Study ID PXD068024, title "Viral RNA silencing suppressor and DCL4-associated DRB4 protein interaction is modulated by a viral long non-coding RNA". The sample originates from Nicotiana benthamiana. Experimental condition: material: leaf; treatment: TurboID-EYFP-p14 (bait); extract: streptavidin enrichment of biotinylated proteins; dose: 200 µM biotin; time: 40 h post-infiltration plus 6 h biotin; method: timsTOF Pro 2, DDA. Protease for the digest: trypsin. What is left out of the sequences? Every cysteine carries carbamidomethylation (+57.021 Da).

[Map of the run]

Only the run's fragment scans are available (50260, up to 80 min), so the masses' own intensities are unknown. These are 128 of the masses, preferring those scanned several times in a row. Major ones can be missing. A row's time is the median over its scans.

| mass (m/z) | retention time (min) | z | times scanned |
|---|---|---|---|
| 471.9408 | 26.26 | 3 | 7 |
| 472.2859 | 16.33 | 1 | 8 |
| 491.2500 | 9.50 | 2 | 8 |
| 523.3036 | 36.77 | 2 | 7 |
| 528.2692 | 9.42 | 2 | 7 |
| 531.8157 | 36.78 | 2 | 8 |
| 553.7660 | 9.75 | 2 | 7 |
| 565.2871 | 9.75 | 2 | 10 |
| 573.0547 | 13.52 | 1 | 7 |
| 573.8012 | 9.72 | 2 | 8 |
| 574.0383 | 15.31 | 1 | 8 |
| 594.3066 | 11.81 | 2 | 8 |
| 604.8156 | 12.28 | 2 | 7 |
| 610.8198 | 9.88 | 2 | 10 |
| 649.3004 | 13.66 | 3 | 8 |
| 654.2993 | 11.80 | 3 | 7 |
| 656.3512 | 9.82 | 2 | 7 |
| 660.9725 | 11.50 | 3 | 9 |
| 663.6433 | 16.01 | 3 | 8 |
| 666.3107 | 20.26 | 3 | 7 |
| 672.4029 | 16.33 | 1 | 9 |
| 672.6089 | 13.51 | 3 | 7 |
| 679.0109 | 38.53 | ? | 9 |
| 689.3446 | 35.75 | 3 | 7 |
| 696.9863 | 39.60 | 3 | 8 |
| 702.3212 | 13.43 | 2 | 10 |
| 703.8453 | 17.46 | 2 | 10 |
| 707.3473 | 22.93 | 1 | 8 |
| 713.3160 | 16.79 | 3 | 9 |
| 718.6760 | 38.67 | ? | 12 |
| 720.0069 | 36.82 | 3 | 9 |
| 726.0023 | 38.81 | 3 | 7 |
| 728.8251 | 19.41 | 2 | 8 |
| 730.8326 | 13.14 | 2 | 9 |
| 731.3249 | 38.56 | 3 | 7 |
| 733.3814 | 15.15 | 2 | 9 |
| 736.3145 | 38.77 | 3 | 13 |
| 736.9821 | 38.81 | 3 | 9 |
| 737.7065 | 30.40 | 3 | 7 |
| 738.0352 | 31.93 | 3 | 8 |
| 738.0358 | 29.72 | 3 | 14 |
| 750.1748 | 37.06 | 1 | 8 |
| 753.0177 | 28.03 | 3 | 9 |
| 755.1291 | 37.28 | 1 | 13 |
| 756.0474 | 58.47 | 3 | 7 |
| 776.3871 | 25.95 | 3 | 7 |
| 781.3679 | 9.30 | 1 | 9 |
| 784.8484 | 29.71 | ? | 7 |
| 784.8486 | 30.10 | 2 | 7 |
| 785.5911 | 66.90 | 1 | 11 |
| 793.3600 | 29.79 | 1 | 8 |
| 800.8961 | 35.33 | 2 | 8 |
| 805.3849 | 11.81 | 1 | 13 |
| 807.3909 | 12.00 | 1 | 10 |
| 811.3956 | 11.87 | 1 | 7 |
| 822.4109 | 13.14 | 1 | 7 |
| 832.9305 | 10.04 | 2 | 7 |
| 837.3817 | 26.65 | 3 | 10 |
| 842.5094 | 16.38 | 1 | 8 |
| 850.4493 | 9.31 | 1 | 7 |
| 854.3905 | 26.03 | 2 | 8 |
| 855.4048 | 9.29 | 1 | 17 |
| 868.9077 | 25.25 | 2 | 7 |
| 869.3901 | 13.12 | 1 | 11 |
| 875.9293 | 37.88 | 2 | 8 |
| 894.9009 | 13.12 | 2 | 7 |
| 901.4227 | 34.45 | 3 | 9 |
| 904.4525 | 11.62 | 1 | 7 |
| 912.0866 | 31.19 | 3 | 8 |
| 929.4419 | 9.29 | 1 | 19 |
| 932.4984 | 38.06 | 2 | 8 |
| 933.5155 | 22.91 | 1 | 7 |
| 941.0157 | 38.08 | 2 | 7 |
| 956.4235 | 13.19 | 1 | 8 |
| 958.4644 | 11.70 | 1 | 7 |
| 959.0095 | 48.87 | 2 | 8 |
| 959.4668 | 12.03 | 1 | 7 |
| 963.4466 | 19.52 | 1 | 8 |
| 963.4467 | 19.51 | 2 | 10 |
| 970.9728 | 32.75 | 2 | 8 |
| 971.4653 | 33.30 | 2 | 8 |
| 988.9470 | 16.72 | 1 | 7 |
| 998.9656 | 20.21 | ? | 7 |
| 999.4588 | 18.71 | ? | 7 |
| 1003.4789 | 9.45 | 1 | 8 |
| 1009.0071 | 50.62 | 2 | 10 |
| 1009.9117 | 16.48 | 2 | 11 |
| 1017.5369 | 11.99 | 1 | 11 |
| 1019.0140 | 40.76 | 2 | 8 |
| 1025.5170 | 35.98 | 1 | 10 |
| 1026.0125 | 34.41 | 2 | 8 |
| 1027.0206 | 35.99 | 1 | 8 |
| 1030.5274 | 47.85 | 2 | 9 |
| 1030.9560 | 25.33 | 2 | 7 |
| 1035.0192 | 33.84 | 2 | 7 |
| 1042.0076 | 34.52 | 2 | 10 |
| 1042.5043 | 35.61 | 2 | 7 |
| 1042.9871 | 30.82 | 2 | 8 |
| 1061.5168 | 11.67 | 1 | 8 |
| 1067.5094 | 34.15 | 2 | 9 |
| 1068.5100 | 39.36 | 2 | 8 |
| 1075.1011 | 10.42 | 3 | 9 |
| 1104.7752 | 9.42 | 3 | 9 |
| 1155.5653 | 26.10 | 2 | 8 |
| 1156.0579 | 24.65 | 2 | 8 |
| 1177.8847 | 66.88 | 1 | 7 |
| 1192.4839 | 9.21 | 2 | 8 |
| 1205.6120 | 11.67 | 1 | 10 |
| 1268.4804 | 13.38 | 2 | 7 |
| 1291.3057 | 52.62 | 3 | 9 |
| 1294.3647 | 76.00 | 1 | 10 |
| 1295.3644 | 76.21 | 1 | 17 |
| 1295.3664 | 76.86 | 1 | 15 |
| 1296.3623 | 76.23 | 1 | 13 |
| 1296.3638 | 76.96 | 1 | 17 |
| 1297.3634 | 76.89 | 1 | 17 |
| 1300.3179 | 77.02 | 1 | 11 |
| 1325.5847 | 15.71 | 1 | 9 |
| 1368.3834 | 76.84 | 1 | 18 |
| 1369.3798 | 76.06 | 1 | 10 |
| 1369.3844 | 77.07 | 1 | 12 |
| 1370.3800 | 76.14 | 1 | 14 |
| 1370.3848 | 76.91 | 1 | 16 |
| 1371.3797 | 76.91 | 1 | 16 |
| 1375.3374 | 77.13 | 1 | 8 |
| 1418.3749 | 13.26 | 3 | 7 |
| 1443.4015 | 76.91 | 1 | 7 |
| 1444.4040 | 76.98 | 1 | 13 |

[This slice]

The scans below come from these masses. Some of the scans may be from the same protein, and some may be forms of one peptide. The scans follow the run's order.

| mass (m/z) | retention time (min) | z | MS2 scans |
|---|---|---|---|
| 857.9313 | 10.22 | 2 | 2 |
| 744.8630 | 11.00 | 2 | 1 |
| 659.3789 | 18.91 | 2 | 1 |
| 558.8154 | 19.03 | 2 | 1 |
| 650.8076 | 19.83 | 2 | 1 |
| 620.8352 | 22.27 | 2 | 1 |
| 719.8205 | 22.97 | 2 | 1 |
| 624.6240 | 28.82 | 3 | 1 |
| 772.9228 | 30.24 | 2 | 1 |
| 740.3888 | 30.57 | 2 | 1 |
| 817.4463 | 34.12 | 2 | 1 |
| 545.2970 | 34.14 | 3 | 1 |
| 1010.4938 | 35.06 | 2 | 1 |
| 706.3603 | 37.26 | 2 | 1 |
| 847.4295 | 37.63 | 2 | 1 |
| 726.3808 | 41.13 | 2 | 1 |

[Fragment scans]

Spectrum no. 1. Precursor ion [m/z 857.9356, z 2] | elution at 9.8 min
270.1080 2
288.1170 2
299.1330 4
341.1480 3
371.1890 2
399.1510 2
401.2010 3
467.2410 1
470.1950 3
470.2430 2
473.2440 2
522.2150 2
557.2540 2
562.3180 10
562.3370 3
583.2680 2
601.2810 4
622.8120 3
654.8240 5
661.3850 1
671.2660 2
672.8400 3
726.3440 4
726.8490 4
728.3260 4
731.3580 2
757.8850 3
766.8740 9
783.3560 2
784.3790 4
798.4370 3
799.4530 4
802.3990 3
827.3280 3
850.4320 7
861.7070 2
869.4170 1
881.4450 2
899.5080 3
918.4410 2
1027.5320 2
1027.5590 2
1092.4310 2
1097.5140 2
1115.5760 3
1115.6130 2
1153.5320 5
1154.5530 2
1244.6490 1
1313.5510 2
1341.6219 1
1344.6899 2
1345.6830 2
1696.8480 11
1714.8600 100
Matched peaks: {"y5": 562.3180, "y6 +V": 661.3850, "y7 +H": 798.4370, "y8 +T": 899.5080, "y10 +GA": 1027.5590, "y13 +TES": 1344.6899, "y13^2": 672.8400, "b4": 371.1890, "b6 +TE": 601.2810, "b12": 1153.5320, "b14 +ST": 1341.6219, "b6-H2O": 583.2680, "b15-H2O^2": 726.3440, "precursor": 1714.8600, "b15-H2O^2 iso1": 726.8490, "y13 iso1": 1345.6830}
Candidate peptides:
#1 LAADTESGATHVSTQVK (0.99)
Protein: non-specific serine/threonine protein kinase (LOC104248429, A0A1U7YIN4, Nicotiana sylvestris)

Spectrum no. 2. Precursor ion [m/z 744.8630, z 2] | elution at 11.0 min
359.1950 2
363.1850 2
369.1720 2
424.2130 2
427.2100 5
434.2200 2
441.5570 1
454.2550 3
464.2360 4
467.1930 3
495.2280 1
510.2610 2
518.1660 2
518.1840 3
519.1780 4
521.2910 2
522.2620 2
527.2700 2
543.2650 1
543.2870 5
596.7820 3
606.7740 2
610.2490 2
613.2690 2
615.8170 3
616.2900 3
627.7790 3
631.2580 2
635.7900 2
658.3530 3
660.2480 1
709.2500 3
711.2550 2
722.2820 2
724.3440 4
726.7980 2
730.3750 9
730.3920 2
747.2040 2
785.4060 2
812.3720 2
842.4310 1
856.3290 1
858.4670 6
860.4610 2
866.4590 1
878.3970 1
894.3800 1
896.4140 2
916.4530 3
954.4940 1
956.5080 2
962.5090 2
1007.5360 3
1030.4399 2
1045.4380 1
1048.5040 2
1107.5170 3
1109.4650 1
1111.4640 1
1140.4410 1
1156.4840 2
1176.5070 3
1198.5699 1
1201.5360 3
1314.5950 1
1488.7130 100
Matched peaks: {"y6": 730.3750, "y7 +K": 858.4670, "b5": 518.1660, "b6 +L": 631.2580, "b11": 1201.5360, "b12 +I": 1314.5950, "y5-NH3": 616.2900, "precursor": 1488.7130}
Candidate peptides:
#1 SEDGELKPSEEIR (0.55)
#2 other (0.45)
Protein: YTH domain-containing family protein (LOC107814255, A0A1S4C206, Nicotiana tabacum), if the peptide is right

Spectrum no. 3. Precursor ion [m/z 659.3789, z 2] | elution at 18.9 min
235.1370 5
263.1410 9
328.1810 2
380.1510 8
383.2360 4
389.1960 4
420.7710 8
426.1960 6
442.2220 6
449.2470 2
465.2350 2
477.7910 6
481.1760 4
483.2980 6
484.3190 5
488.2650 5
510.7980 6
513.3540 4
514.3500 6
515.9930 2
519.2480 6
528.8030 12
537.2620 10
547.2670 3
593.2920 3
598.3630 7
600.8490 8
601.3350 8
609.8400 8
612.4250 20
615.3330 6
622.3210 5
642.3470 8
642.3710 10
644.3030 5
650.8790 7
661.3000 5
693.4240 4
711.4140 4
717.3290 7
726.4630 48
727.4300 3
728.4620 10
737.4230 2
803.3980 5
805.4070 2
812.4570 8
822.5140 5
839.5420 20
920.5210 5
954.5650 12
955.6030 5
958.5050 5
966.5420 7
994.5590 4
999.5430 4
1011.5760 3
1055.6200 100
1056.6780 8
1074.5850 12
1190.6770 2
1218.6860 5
Matched peaks: {"y4": 513.3540, "y5 +V": 612.4250, "y6 +N": 726.4630, "y7 +I": 839.5420, "y8 +D": 954.5650, "y8^2": 477.7910, "y9 +T": 1055.6200, "y10 +Y": 1218.6860, "y10^2": 609.8400, "b2 +VY": 263.1410, "b7": 805.4070, "b9 +IR": 1074.5850, "y3-NH3": 383.2360, "y7-NH3": 822.5140, "y10-H2O^2": 600.8490, "y10-NH3^2": 601.3350, "b9-H2O^2": 528.8030, "precursor-NH3^2": 650.8790}
Candidate peptides:
#1 VYTDINVIRPK (0.99)
Protein: Casein kinase II subunit alpha (LOC104236638, A0A1U7XPP9, Nicotiana sylvestris)

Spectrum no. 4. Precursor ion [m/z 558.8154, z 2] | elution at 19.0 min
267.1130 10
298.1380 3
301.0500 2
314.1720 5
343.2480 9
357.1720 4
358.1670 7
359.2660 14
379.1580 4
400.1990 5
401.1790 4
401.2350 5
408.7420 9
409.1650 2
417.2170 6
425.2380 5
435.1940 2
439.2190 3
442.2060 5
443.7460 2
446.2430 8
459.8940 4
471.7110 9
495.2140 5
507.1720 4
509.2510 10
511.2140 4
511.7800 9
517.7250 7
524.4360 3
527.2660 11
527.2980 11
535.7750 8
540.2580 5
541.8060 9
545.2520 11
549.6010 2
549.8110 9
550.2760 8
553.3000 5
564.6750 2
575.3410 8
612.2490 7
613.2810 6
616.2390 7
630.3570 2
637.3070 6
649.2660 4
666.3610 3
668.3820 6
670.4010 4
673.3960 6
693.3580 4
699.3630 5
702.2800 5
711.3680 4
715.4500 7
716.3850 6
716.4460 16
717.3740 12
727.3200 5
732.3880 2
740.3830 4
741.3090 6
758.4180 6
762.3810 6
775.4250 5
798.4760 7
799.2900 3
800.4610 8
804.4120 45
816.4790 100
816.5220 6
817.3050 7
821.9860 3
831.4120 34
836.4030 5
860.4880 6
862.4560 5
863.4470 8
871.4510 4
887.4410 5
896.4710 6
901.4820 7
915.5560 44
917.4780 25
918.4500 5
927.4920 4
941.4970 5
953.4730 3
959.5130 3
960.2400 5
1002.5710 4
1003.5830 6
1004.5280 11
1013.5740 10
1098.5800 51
Matched peaks: {"y3 +VIK": 359.2660, "y7": 816.4790, "y7^2": 408.7420, "y8 +V": 915.5560, "y9 +S": 1002.5710, "y7-H2O": 798.4760, "precursor-H2O^2": 549.8110}
Candidate peptides:
#1 NSVTNEIVIK (0.85)
#2 other (0.15)
Protein: Eukaryotic peptide chain release factor subunit 1-3-like (LOC104214609, A0A1U7VJU6, Nicotiana sylvestris)

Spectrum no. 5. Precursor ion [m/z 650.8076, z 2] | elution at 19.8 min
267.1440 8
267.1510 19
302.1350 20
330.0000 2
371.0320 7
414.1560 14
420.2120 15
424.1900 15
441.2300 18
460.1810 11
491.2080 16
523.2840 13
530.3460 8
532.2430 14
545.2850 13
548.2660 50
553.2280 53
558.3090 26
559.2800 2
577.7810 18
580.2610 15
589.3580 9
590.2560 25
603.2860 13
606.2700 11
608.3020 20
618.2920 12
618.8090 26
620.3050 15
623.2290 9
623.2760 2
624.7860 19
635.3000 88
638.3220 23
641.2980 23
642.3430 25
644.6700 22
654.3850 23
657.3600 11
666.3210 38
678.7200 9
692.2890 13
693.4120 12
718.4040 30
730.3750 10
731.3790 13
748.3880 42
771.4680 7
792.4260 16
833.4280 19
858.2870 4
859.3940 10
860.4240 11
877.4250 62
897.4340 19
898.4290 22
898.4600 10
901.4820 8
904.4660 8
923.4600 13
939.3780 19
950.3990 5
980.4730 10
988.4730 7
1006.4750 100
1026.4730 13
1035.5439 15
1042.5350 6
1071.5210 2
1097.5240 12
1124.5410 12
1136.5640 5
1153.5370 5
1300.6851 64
Matched peaks: {"y4": 420.2120, "y5 +Q": 548.2660, "y6 +S": 635.3000, "y7 +I": 748.3880, "y8 +E": 877.4250, "y9 +E": 1006.4750, "y10 +F": 1153.5370, "b3 +FFE": 424.1900, "b4 +E": 553.2280, "b5 +I": 666.3210, "y7-H2O": 730.3750, "y9-H2O": 988.4730, "a2": 267.1510, "a5": 638.3220}
Candidate peptides:
#1 FFEEISQDTGK (0.99)
Protein: Eukaryotic peptide chain release factor subunit 1-3-like (LOC104214609, A0A1U7VJU6, Nicotiana sylvestris)

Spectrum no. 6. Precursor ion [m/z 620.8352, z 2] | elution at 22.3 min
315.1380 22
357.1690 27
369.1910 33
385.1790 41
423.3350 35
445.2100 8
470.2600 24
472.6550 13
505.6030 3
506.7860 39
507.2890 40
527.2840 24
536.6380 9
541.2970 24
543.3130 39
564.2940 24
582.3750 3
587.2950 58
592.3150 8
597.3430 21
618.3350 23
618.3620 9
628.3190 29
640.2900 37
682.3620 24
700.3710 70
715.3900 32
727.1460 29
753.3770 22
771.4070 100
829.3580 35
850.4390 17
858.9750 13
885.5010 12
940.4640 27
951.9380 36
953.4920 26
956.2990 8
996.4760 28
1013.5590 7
Matched peaks: {"y5": 587.2950, "y6 +I": 700.3710, "y7 +A": 771.4070, "y9^2 +QL": 506.7860, "b4": 470.2600, "b5 +A": 541.2970, "y3-NH3": 369.1910, "y6-H2O": 682.3620, "y9^2 iso1": 507.2890}
Candidate peptides:
#1 DIQLAISNPNR (0.90)
Protein: Sulfate transporter 4.1, chloroplastic-like (LOC104227828, A0A1U7WMG2, Nicotiana sylvestris)

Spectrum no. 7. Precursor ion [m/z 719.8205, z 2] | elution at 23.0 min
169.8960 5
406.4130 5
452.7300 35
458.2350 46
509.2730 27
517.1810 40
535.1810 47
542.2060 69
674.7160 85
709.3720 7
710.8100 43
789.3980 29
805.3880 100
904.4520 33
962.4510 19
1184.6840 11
Matched peaks: {"y6": 805.3880, "y7 +V": 904.4520, "y7^2": 452.7300, "b5": 535.1810, "b5-H2O": 517.1810, "precursor-H2O^2": 710.8100, "int. SVRD": 458.2350}
Candidate peptides:
#1 QGDM(ox)SVRDYSHK (0.60)
#2 other (0.40)
Protein: Uncharacterized protein LOC104218167 (LOC104218167, A0A1U7VFR3, Nicotiana sylvestris), if the peptide is right

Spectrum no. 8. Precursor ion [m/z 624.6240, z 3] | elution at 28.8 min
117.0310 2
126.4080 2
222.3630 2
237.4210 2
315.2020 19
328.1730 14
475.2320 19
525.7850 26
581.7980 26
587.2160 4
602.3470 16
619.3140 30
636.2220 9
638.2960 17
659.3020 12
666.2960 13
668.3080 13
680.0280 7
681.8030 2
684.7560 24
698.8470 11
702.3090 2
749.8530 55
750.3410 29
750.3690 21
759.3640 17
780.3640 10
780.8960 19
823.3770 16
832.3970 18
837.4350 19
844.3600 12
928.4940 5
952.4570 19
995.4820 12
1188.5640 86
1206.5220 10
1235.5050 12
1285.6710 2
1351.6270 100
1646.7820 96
Matched peaks: {"y5": 602.3470, "y10": 1188.5640, "y11 +Y": 1351.6270, "y12^2 +F": 749.8530, "y13^2 +F": 823.3770, "b5-H2O": 666.2960, "b11-NH3^2": 684.7560}
Candidate peptides:
#1 EPFFYGHDNYDQLVK (0.90)
Protein: Casein kinase II subunit alpha (LOC104236638, A0A1U7XPP9, Nicotiana sylvestris)

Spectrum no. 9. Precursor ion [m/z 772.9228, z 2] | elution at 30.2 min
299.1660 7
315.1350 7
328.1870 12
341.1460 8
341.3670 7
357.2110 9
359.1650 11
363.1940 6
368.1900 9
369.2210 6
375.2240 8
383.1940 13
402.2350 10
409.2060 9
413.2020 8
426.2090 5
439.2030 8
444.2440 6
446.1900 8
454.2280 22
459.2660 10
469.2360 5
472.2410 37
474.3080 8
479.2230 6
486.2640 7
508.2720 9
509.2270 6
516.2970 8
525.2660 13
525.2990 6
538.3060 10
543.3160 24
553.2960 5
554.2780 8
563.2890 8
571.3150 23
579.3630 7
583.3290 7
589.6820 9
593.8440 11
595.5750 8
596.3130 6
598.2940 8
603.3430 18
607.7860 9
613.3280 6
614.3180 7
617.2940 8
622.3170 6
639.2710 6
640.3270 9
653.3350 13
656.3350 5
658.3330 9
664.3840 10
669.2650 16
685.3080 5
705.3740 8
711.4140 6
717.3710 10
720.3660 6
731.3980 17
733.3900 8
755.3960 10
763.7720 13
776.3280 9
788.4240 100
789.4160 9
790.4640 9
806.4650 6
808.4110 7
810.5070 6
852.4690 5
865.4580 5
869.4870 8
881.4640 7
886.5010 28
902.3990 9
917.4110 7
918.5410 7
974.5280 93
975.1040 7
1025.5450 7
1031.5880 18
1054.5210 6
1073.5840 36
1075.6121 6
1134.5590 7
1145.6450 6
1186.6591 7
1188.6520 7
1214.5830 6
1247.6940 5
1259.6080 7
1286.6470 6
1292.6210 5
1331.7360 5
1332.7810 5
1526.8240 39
Matched peaks: {"y4": 474.3080, "y5 +E": 603.3430, "y6 +Q": 731.3980, "y7 +G": 788.4240, "y8^2 +V": 444.2440, "y9 +S": 974.5280, "y10 +V": 1073.5840, "y11 +I": 1186.6591, "y11^2": 593.8440, "b5": 472.2410, "b6 +V": 571.3150, "b7 +S": 658.3330, "y8-H2O": 869.4870, "b4-H2O": 341.1460, "b5-H2O": 454.2280, "b6-H2O": 553.2960, "b7-H2O": 640.3270, "b11-NH3": 1054.5210, "int. VGSI": 357.2110}
Candidate peptides:
#1 DVGSIVSVGQEVTVR (0.99)
Protein: Elongation factor Ts, mitochondrial (LOC104245598, A0A1U7Y8T5, Nicotiana sylvestris)

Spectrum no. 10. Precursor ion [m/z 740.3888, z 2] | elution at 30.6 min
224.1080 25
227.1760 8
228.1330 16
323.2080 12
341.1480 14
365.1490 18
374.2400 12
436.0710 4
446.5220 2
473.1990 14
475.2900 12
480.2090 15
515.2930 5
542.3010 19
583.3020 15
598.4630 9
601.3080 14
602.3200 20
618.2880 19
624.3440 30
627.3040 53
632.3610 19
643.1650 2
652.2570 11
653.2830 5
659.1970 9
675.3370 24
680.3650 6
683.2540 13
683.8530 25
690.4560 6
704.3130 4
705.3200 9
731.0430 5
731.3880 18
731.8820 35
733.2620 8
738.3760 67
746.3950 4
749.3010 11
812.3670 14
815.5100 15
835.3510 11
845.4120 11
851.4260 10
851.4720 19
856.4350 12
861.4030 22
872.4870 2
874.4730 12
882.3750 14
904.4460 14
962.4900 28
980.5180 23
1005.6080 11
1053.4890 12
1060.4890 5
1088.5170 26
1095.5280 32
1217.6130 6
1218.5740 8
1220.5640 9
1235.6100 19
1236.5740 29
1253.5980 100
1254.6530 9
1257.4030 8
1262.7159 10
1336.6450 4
Matched peaks: {"y3 +LNK": 374.2400, "y5 +SY": 624.3440, "y6 +N": 738.3760, "y7 +L": 851.4720, "y8 +E": 980.5180, "y9 +D": 1095.5280, "y11 +GT": 1253.5980, "y11^2": 627.3040, "y12^2 +L": 683.8530, "b2 +IL": 227.1760, "b8": 856.4350, "y8-H2O": 962.4900, "y11-H2O": 1235.6100, "y11-NH3": 1236.5740, "y11-H2O^2": 618.2880, "y12-NH3^2": 675.3370, "b10-H2O": 1088.5170, "precursor-H2O^2": 731.3880, "precursor-NH3^2": 731.8820, "int. LN": 228.1330}
Candidate peptides:
#1 ILGTDELNSYLNK (0.99)
Protein: Casein kinase II subunit alpha (LOC104236638, A0A1U7XPP9, Nicotiana sylvestris)

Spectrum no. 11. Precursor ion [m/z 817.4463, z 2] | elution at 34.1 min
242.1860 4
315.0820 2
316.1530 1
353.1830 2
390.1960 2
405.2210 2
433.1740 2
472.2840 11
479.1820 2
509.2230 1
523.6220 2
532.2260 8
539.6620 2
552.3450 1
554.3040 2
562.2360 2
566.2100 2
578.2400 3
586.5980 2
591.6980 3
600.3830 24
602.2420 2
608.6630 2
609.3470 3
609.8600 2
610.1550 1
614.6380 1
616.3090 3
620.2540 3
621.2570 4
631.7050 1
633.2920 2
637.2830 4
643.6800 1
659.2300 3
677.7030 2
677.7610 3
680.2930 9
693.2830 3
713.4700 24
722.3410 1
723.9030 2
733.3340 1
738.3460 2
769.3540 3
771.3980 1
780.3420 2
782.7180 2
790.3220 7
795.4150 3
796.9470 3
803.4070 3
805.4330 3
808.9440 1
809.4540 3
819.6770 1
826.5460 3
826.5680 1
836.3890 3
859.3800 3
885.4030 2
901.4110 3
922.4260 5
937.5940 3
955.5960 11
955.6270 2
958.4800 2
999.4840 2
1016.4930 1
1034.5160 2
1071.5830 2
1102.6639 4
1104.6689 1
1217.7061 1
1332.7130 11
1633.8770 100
Matched peaks: {"y4": 472.2840, "y5 +K": 600.3830, "y6 +I": 713.4700, "y7 +I": 826.5460, "y8 +E": 955.5960, "y9 +F": 1102.6639, "y10 +D": 1217.7061, "y10^2": 609.3470, "y11 +D": 1332.7130, "b5": 532.2260, "b9": 1034.5160, "y8-H2O": 937.5940, "b7-H2O": 790.3220, "b9-H2O": 1016.4930, "precursor-NH3^2": 808.9440, "precursor": 1633.8770, "int. SID": 316.1530}
Candidate peptides:
#1 TSIDDFEIIKPISR (0.99)
Protein: non-specific serine/threonine protein kinase (LOC104212250, A0A1U7VBT5, Nicotiana sylvestris)

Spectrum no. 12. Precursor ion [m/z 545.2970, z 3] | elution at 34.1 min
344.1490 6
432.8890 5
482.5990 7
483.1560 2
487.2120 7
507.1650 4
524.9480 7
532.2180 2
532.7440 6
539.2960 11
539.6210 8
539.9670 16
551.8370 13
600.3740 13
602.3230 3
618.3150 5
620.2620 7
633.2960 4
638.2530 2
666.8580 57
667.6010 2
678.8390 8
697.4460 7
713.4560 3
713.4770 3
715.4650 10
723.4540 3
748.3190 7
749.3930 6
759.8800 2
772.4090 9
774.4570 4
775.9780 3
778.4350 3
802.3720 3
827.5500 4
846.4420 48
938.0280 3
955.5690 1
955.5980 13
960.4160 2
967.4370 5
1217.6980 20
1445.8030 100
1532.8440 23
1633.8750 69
Same neutral mass as scan 11, in a different charge state and at about the same time. Recurring here: that scan's b5, y5, y6, y8 and y10.
Matched peaks: {"y5": 600.3740, "y6 +I": 713.4770, "y8 +EI": 955.5980, "y9^2 +F": 551.8370, "y10 +D": 1217.6980, "y11^2 +D": 666.8580, "y12 +I": 1445.8030, "y13 +S": 1532.8440, "b5": 532.2180, "precursor-H2O^3": 539.2960, "precursor-NH3^3": 539.6210, "int. IDD": 344.1490}
Candidate peptides:
#1 TSIDDFEIIKPISR (0.99)
Protein: non-specific serine/threonine protein kinase (LOC104212250, A0A1U7VBT5, Nicotiana sylvestris)

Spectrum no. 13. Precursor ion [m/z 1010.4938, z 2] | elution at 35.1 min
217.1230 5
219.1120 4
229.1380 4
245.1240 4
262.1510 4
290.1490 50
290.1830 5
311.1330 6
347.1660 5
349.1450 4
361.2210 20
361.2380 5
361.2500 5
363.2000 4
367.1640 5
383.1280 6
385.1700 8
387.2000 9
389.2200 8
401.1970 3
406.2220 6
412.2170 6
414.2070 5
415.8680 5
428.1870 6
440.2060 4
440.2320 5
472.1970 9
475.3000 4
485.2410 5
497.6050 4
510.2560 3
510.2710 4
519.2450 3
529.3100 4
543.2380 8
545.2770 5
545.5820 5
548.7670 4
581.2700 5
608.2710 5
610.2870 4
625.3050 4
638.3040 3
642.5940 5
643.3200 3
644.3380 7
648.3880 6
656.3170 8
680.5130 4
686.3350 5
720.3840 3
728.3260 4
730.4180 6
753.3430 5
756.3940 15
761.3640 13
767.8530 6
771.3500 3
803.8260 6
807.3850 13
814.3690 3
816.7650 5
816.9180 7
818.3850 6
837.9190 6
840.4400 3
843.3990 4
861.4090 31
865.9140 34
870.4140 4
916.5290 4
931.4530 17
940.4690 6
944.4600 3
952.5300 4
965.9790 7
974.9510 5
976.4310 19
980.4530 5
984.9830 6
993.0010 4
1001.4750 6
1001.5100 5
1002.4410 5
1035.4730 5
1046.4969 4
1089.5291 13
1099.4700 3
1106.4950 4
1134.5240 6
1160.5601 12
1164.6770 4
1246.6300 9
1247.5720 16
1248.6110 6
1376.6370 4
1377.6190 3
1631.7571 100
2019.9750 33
Matched peaks: {"y2 +SR": 262.1510, "y3 +T": 363.2000, "y4 +F": 510.2710, "y7 +TSY": 861.4090, "y8 +D": 976.4310, "y9 +L": 1089.5291, "y10 +A": 1160.5601, "y11 +S": 1247.5720, "y12 +E": 1376.6370, "y14^2 +AS": 767.8530, "y15 +P": 1631.7571, "y16^2 +V": 865.9140, "y18^2 +AF": 974.9510, "b3 +AAF": 290.1490, "b4 +V": 389.2200, "b7 +PAS": 644.3380, "b10 +ESA": 931.4530, "y2-NH3": 245.1240, "y7-H2O": 843.3990, "y15-H2O^2": 807.3850, "y18-H2O^2": 965.9790, "a4": 361.2210, "precursor-H2O^2": 1001.4750, "precursor": 2019.9750, "int. AF": 219.1120, "int. PASE": 385.1700, "int. PASESA": 543.2380}
Candidate peptides:
#1 AAFVPASESALDTSYFTSR (0.99)
Protein: non-specific serine/threonine protein kinase (LOC104212250, A0A1U7VBT5, Nicotiana sylvestris)

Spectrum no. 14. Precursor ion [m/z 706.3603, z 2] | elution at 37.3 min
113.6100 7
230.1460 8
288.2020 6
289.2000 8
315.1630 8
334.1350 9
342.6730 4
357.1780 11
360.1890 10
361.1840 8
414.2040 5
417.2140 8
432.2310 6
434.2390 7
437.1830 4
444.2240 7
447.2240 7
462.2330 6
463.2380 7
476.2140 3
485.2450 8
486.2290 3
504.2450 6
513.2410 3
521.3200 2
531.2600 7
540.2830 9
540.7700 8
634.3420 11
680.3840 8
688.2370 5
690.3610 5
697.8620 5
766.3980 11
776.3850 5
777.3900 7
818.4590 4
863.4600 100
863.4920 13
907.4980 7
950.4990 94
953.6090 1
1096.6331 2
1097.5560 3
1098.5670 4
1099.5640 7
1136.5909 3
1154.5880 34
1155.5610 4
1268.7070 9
Matched peaks: {"y2 +LR": 288.2020, "y6": 766.3980, "y7 +P": 863.4600, "y7^2": 432.2310, "y8 +S": 950.4990, "y9 +F": 1097.5560, "y10 +G": 1154.5880, "y11^2 +L": 634.3420, "b4": 315.1630, "b5 +F": 462.2330, "y9-H2O^2": 540.2830, "y9-NH3^2": 540.7700, "y10-H2O": 1136.5909, "b5-H2O": 444.2240, "b6-H2O": 531.2600, "a3": 230.1460, "a5": 434.2390, "precursor-NH3^2": 697.8620, "y9 iso1": 1098.5670}
Candidate peptides:
#1 SGLGFSPSIYDLR (0.99)
Protein: YTH domain-containing family protein (LOC107814255, A0A1S4C206, Nicotiana tabacum)

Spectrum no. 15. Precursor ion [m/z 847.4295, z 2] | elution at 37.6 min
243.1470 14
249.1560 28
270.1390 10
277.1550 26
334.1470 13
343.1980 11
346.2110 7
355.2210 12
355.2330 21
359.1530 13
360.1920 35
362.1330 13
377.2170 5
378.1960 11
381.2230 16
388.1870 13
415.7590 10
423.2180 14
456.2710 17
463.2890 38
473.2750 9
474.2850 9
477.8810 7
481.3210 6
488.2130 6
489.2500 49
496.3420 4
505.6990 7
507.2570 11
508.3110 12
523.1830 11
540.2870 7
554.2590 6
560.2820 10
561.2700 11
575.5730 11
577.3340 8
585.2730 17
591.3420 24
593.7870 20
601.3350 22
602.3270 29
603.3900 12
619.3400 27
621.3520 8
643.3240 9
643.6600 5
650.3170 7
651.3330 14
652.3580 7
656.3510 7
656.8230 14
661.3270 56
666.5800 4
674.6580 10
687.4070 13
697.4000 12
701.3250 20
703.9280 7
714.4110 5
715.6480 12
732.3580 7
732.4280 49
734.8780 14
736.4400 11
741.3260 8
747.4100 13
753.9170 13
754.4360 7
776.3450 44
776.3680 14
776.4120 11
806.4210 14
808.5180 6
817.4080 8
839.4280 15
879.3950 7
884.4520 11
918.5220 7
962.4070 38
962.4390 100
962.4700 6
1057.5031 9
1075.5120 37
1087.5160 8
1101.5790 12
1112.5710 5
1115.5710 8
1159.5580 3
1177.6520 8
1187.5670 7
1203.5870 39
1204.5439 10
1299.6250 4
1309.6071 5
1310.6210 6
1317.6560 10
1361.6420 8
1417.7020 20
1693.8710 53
Matched peaks: {"y4": 489.2500, "y5 +A": 560.2820, "y6 +T": 661.3270, "y7 +D": 776.3450, "y8 +W": 962.4390, "y9 +I": 1075.5120, "y10 +Q": 1203.5870, "y12 +TL": 1417.7020, "b2 +LY": 277.1550, "b3 +T": 378.1960, "b5 +LQ": 619.3400, "b6 +I": 732.4280, "b7 +W": 918.5220, "y6-H2O": 643.3240, "y9-H2O": 1057.5031, "y10-NH3^2": 593.7870, "y11-NH3": 1299.6250, "y11-NH3^2": 650.3170, "b3-H2O": 360.1920, "b4-H2O": 473.2750, "b5-H2O": 601.3350, "b5-NH3": 602.3270, "b6-H2O": 714.4110, "a2": 249.1560, "int. TLQ": 343.1980, "int. LQI": 355.2330}
Candidate peptides:
#1 LYTLQIWDTAGQER (0.99)
Protein: Nt-rab7a protein (Nt-rab7a, Q40526, Nicotiana tabacum)

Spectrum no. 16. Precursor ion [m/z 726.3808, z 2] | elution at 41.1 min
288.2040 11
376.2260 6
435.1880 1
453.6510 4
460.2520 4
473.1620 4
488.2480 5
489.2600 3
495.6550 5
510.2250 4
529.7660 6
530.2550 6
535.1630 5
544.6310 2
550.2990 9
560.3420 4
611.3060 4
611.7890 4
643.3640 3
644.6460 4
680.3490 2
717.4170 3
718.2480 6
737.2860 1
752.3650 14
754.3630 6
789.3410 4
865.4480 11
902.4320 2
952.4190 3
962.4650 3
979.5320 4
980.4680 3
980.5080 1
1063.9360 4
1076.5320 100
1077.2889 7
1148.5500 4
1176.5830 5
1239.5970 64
Matched peaks: {"y2 +IR": 288.2040, "y4 +FD": 550.2990, "y6 +SD": 752.3650, "y7 +L": 865.4480, "y9 +PN": 1076.5320, "y10 +Y": 1239.5970, "b3 +VLY": 376.2260, "y8-NH3": 962.4650, "y9-H2O^2": 529.7660, "y9-NH3^2": 530.2550, "y10-H2O^2": 611.3060, "y10-NH3^2": 611.7890}
Candidate peptides:
#1 VLYPNLSDFDIR (0.99)
Protein: Casein kinase II subunit alpha (LOC104236638, A0A1U7XPP9, Nicotiana sylvestris)

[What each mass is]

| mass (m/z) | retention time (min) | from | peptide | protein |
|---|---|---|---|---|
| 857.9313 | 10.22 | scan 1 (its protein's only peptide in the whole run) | LAADTESGATHVSTQVK | non-specific serine/threonine protein kinase (A0A1U7YIN4) (rests on one peptide) |
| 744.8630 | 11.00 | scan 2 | SEDGELKPSEEIR (uncertain) | YTH domain-containing family protein (A0A1S4C206), if the peptide is right |
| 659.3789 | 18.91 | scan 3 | VYTDINVIRPK | Casein kinase II subunit alpha (A0A1U7XPP9) |
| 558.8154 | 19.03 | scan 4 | NSVTNEIVIK | Eukaryotic peptide chain release factor subunit 1-3-like (A0A1U7VJU6) |
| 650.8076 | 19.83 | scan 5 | FFEEISQDTGK | Eukaryotic peptide chain release factor subunit 1-3-like (A0A1U7VJU6) |
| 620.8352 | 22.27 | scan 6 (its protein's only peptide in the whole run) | DIQLAISNPNR | Sulfate transporter 4.1, chloroplastic-like (A0A1U7WMG2) (rests on one peptide) |
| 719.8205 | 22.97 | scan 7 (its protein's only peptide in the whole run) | QGDM(ox)SVRDYSHK (uncertain) | Uncharacterized protein LOC104218167 (A0A1U7VFR3), if the peptide is right (rests on one peptide) |
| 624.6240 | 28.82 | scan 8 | EPFFYGHDNYDQLVK | Casein kinase II subunit alpha (A0A1U7XPP9) |
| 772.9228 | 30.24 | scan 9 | DVGSIVSVGQEVTVR | Elongation factor Ts, mitochondrial (A0A1U7Y8T5) |
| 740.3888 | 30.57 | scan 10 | ILGTDELNSYLNK | Casein kinase II subunit alpha (A0A1U7XPP9) |
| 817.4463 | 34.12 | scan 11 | TSIDDFEIIKPISR | non-specific serine/threonine protein kinase (A0A1U7VBT5) |
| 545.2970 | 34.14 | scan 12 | TSIDDFEIIKPISR | non-specific serine/threonine protein kinase (A0A1U7VBT5) |
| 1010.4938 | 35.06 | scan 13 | AAFVPASESALDTSYFTSR | non-specific serine/threonine protein kinase (A0A1U7VBT5) |
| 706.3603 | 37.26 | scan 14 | SGLGFSPSIYDLR | YTH domain-containing family protein (A0A1S4C206) |
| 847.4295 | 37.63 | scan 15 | LYTLQIWDTAGQER | Nt-rab7a |
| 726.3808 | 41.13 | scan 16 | VLYPNLSDFDIR | Casein kinase II subunit alpha (A0A1U7XPP9) |

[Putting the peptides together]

- Scans 3, 8, 10 and 16: 4 peptides of Casein kinase II subunit alpha (LOC104236638, A0A1U7XPP9, Nicotiana sylvestris). These scans cover residues 98-108, 210-221, 317-331 and 335-347 of its 425 residues.
- Scans 4 and 5: 2 peptides of Eukaryotic peptide chain release factor subunit 1-3-like (LOC104214609, A0A1U7VJU6, Nicotiana sylvestris). These scans cover residues 291-301 and 336-345 of its 437 residues.
- Scans 11, 12 and 13: 2 peptides of non-specific serine/threonine protein kinase (LOC104212250, A0A1U7VBT5, Nicotiana sylvestris). These scans cover residues 873-886 and 1180-1198 of its 1290 residues.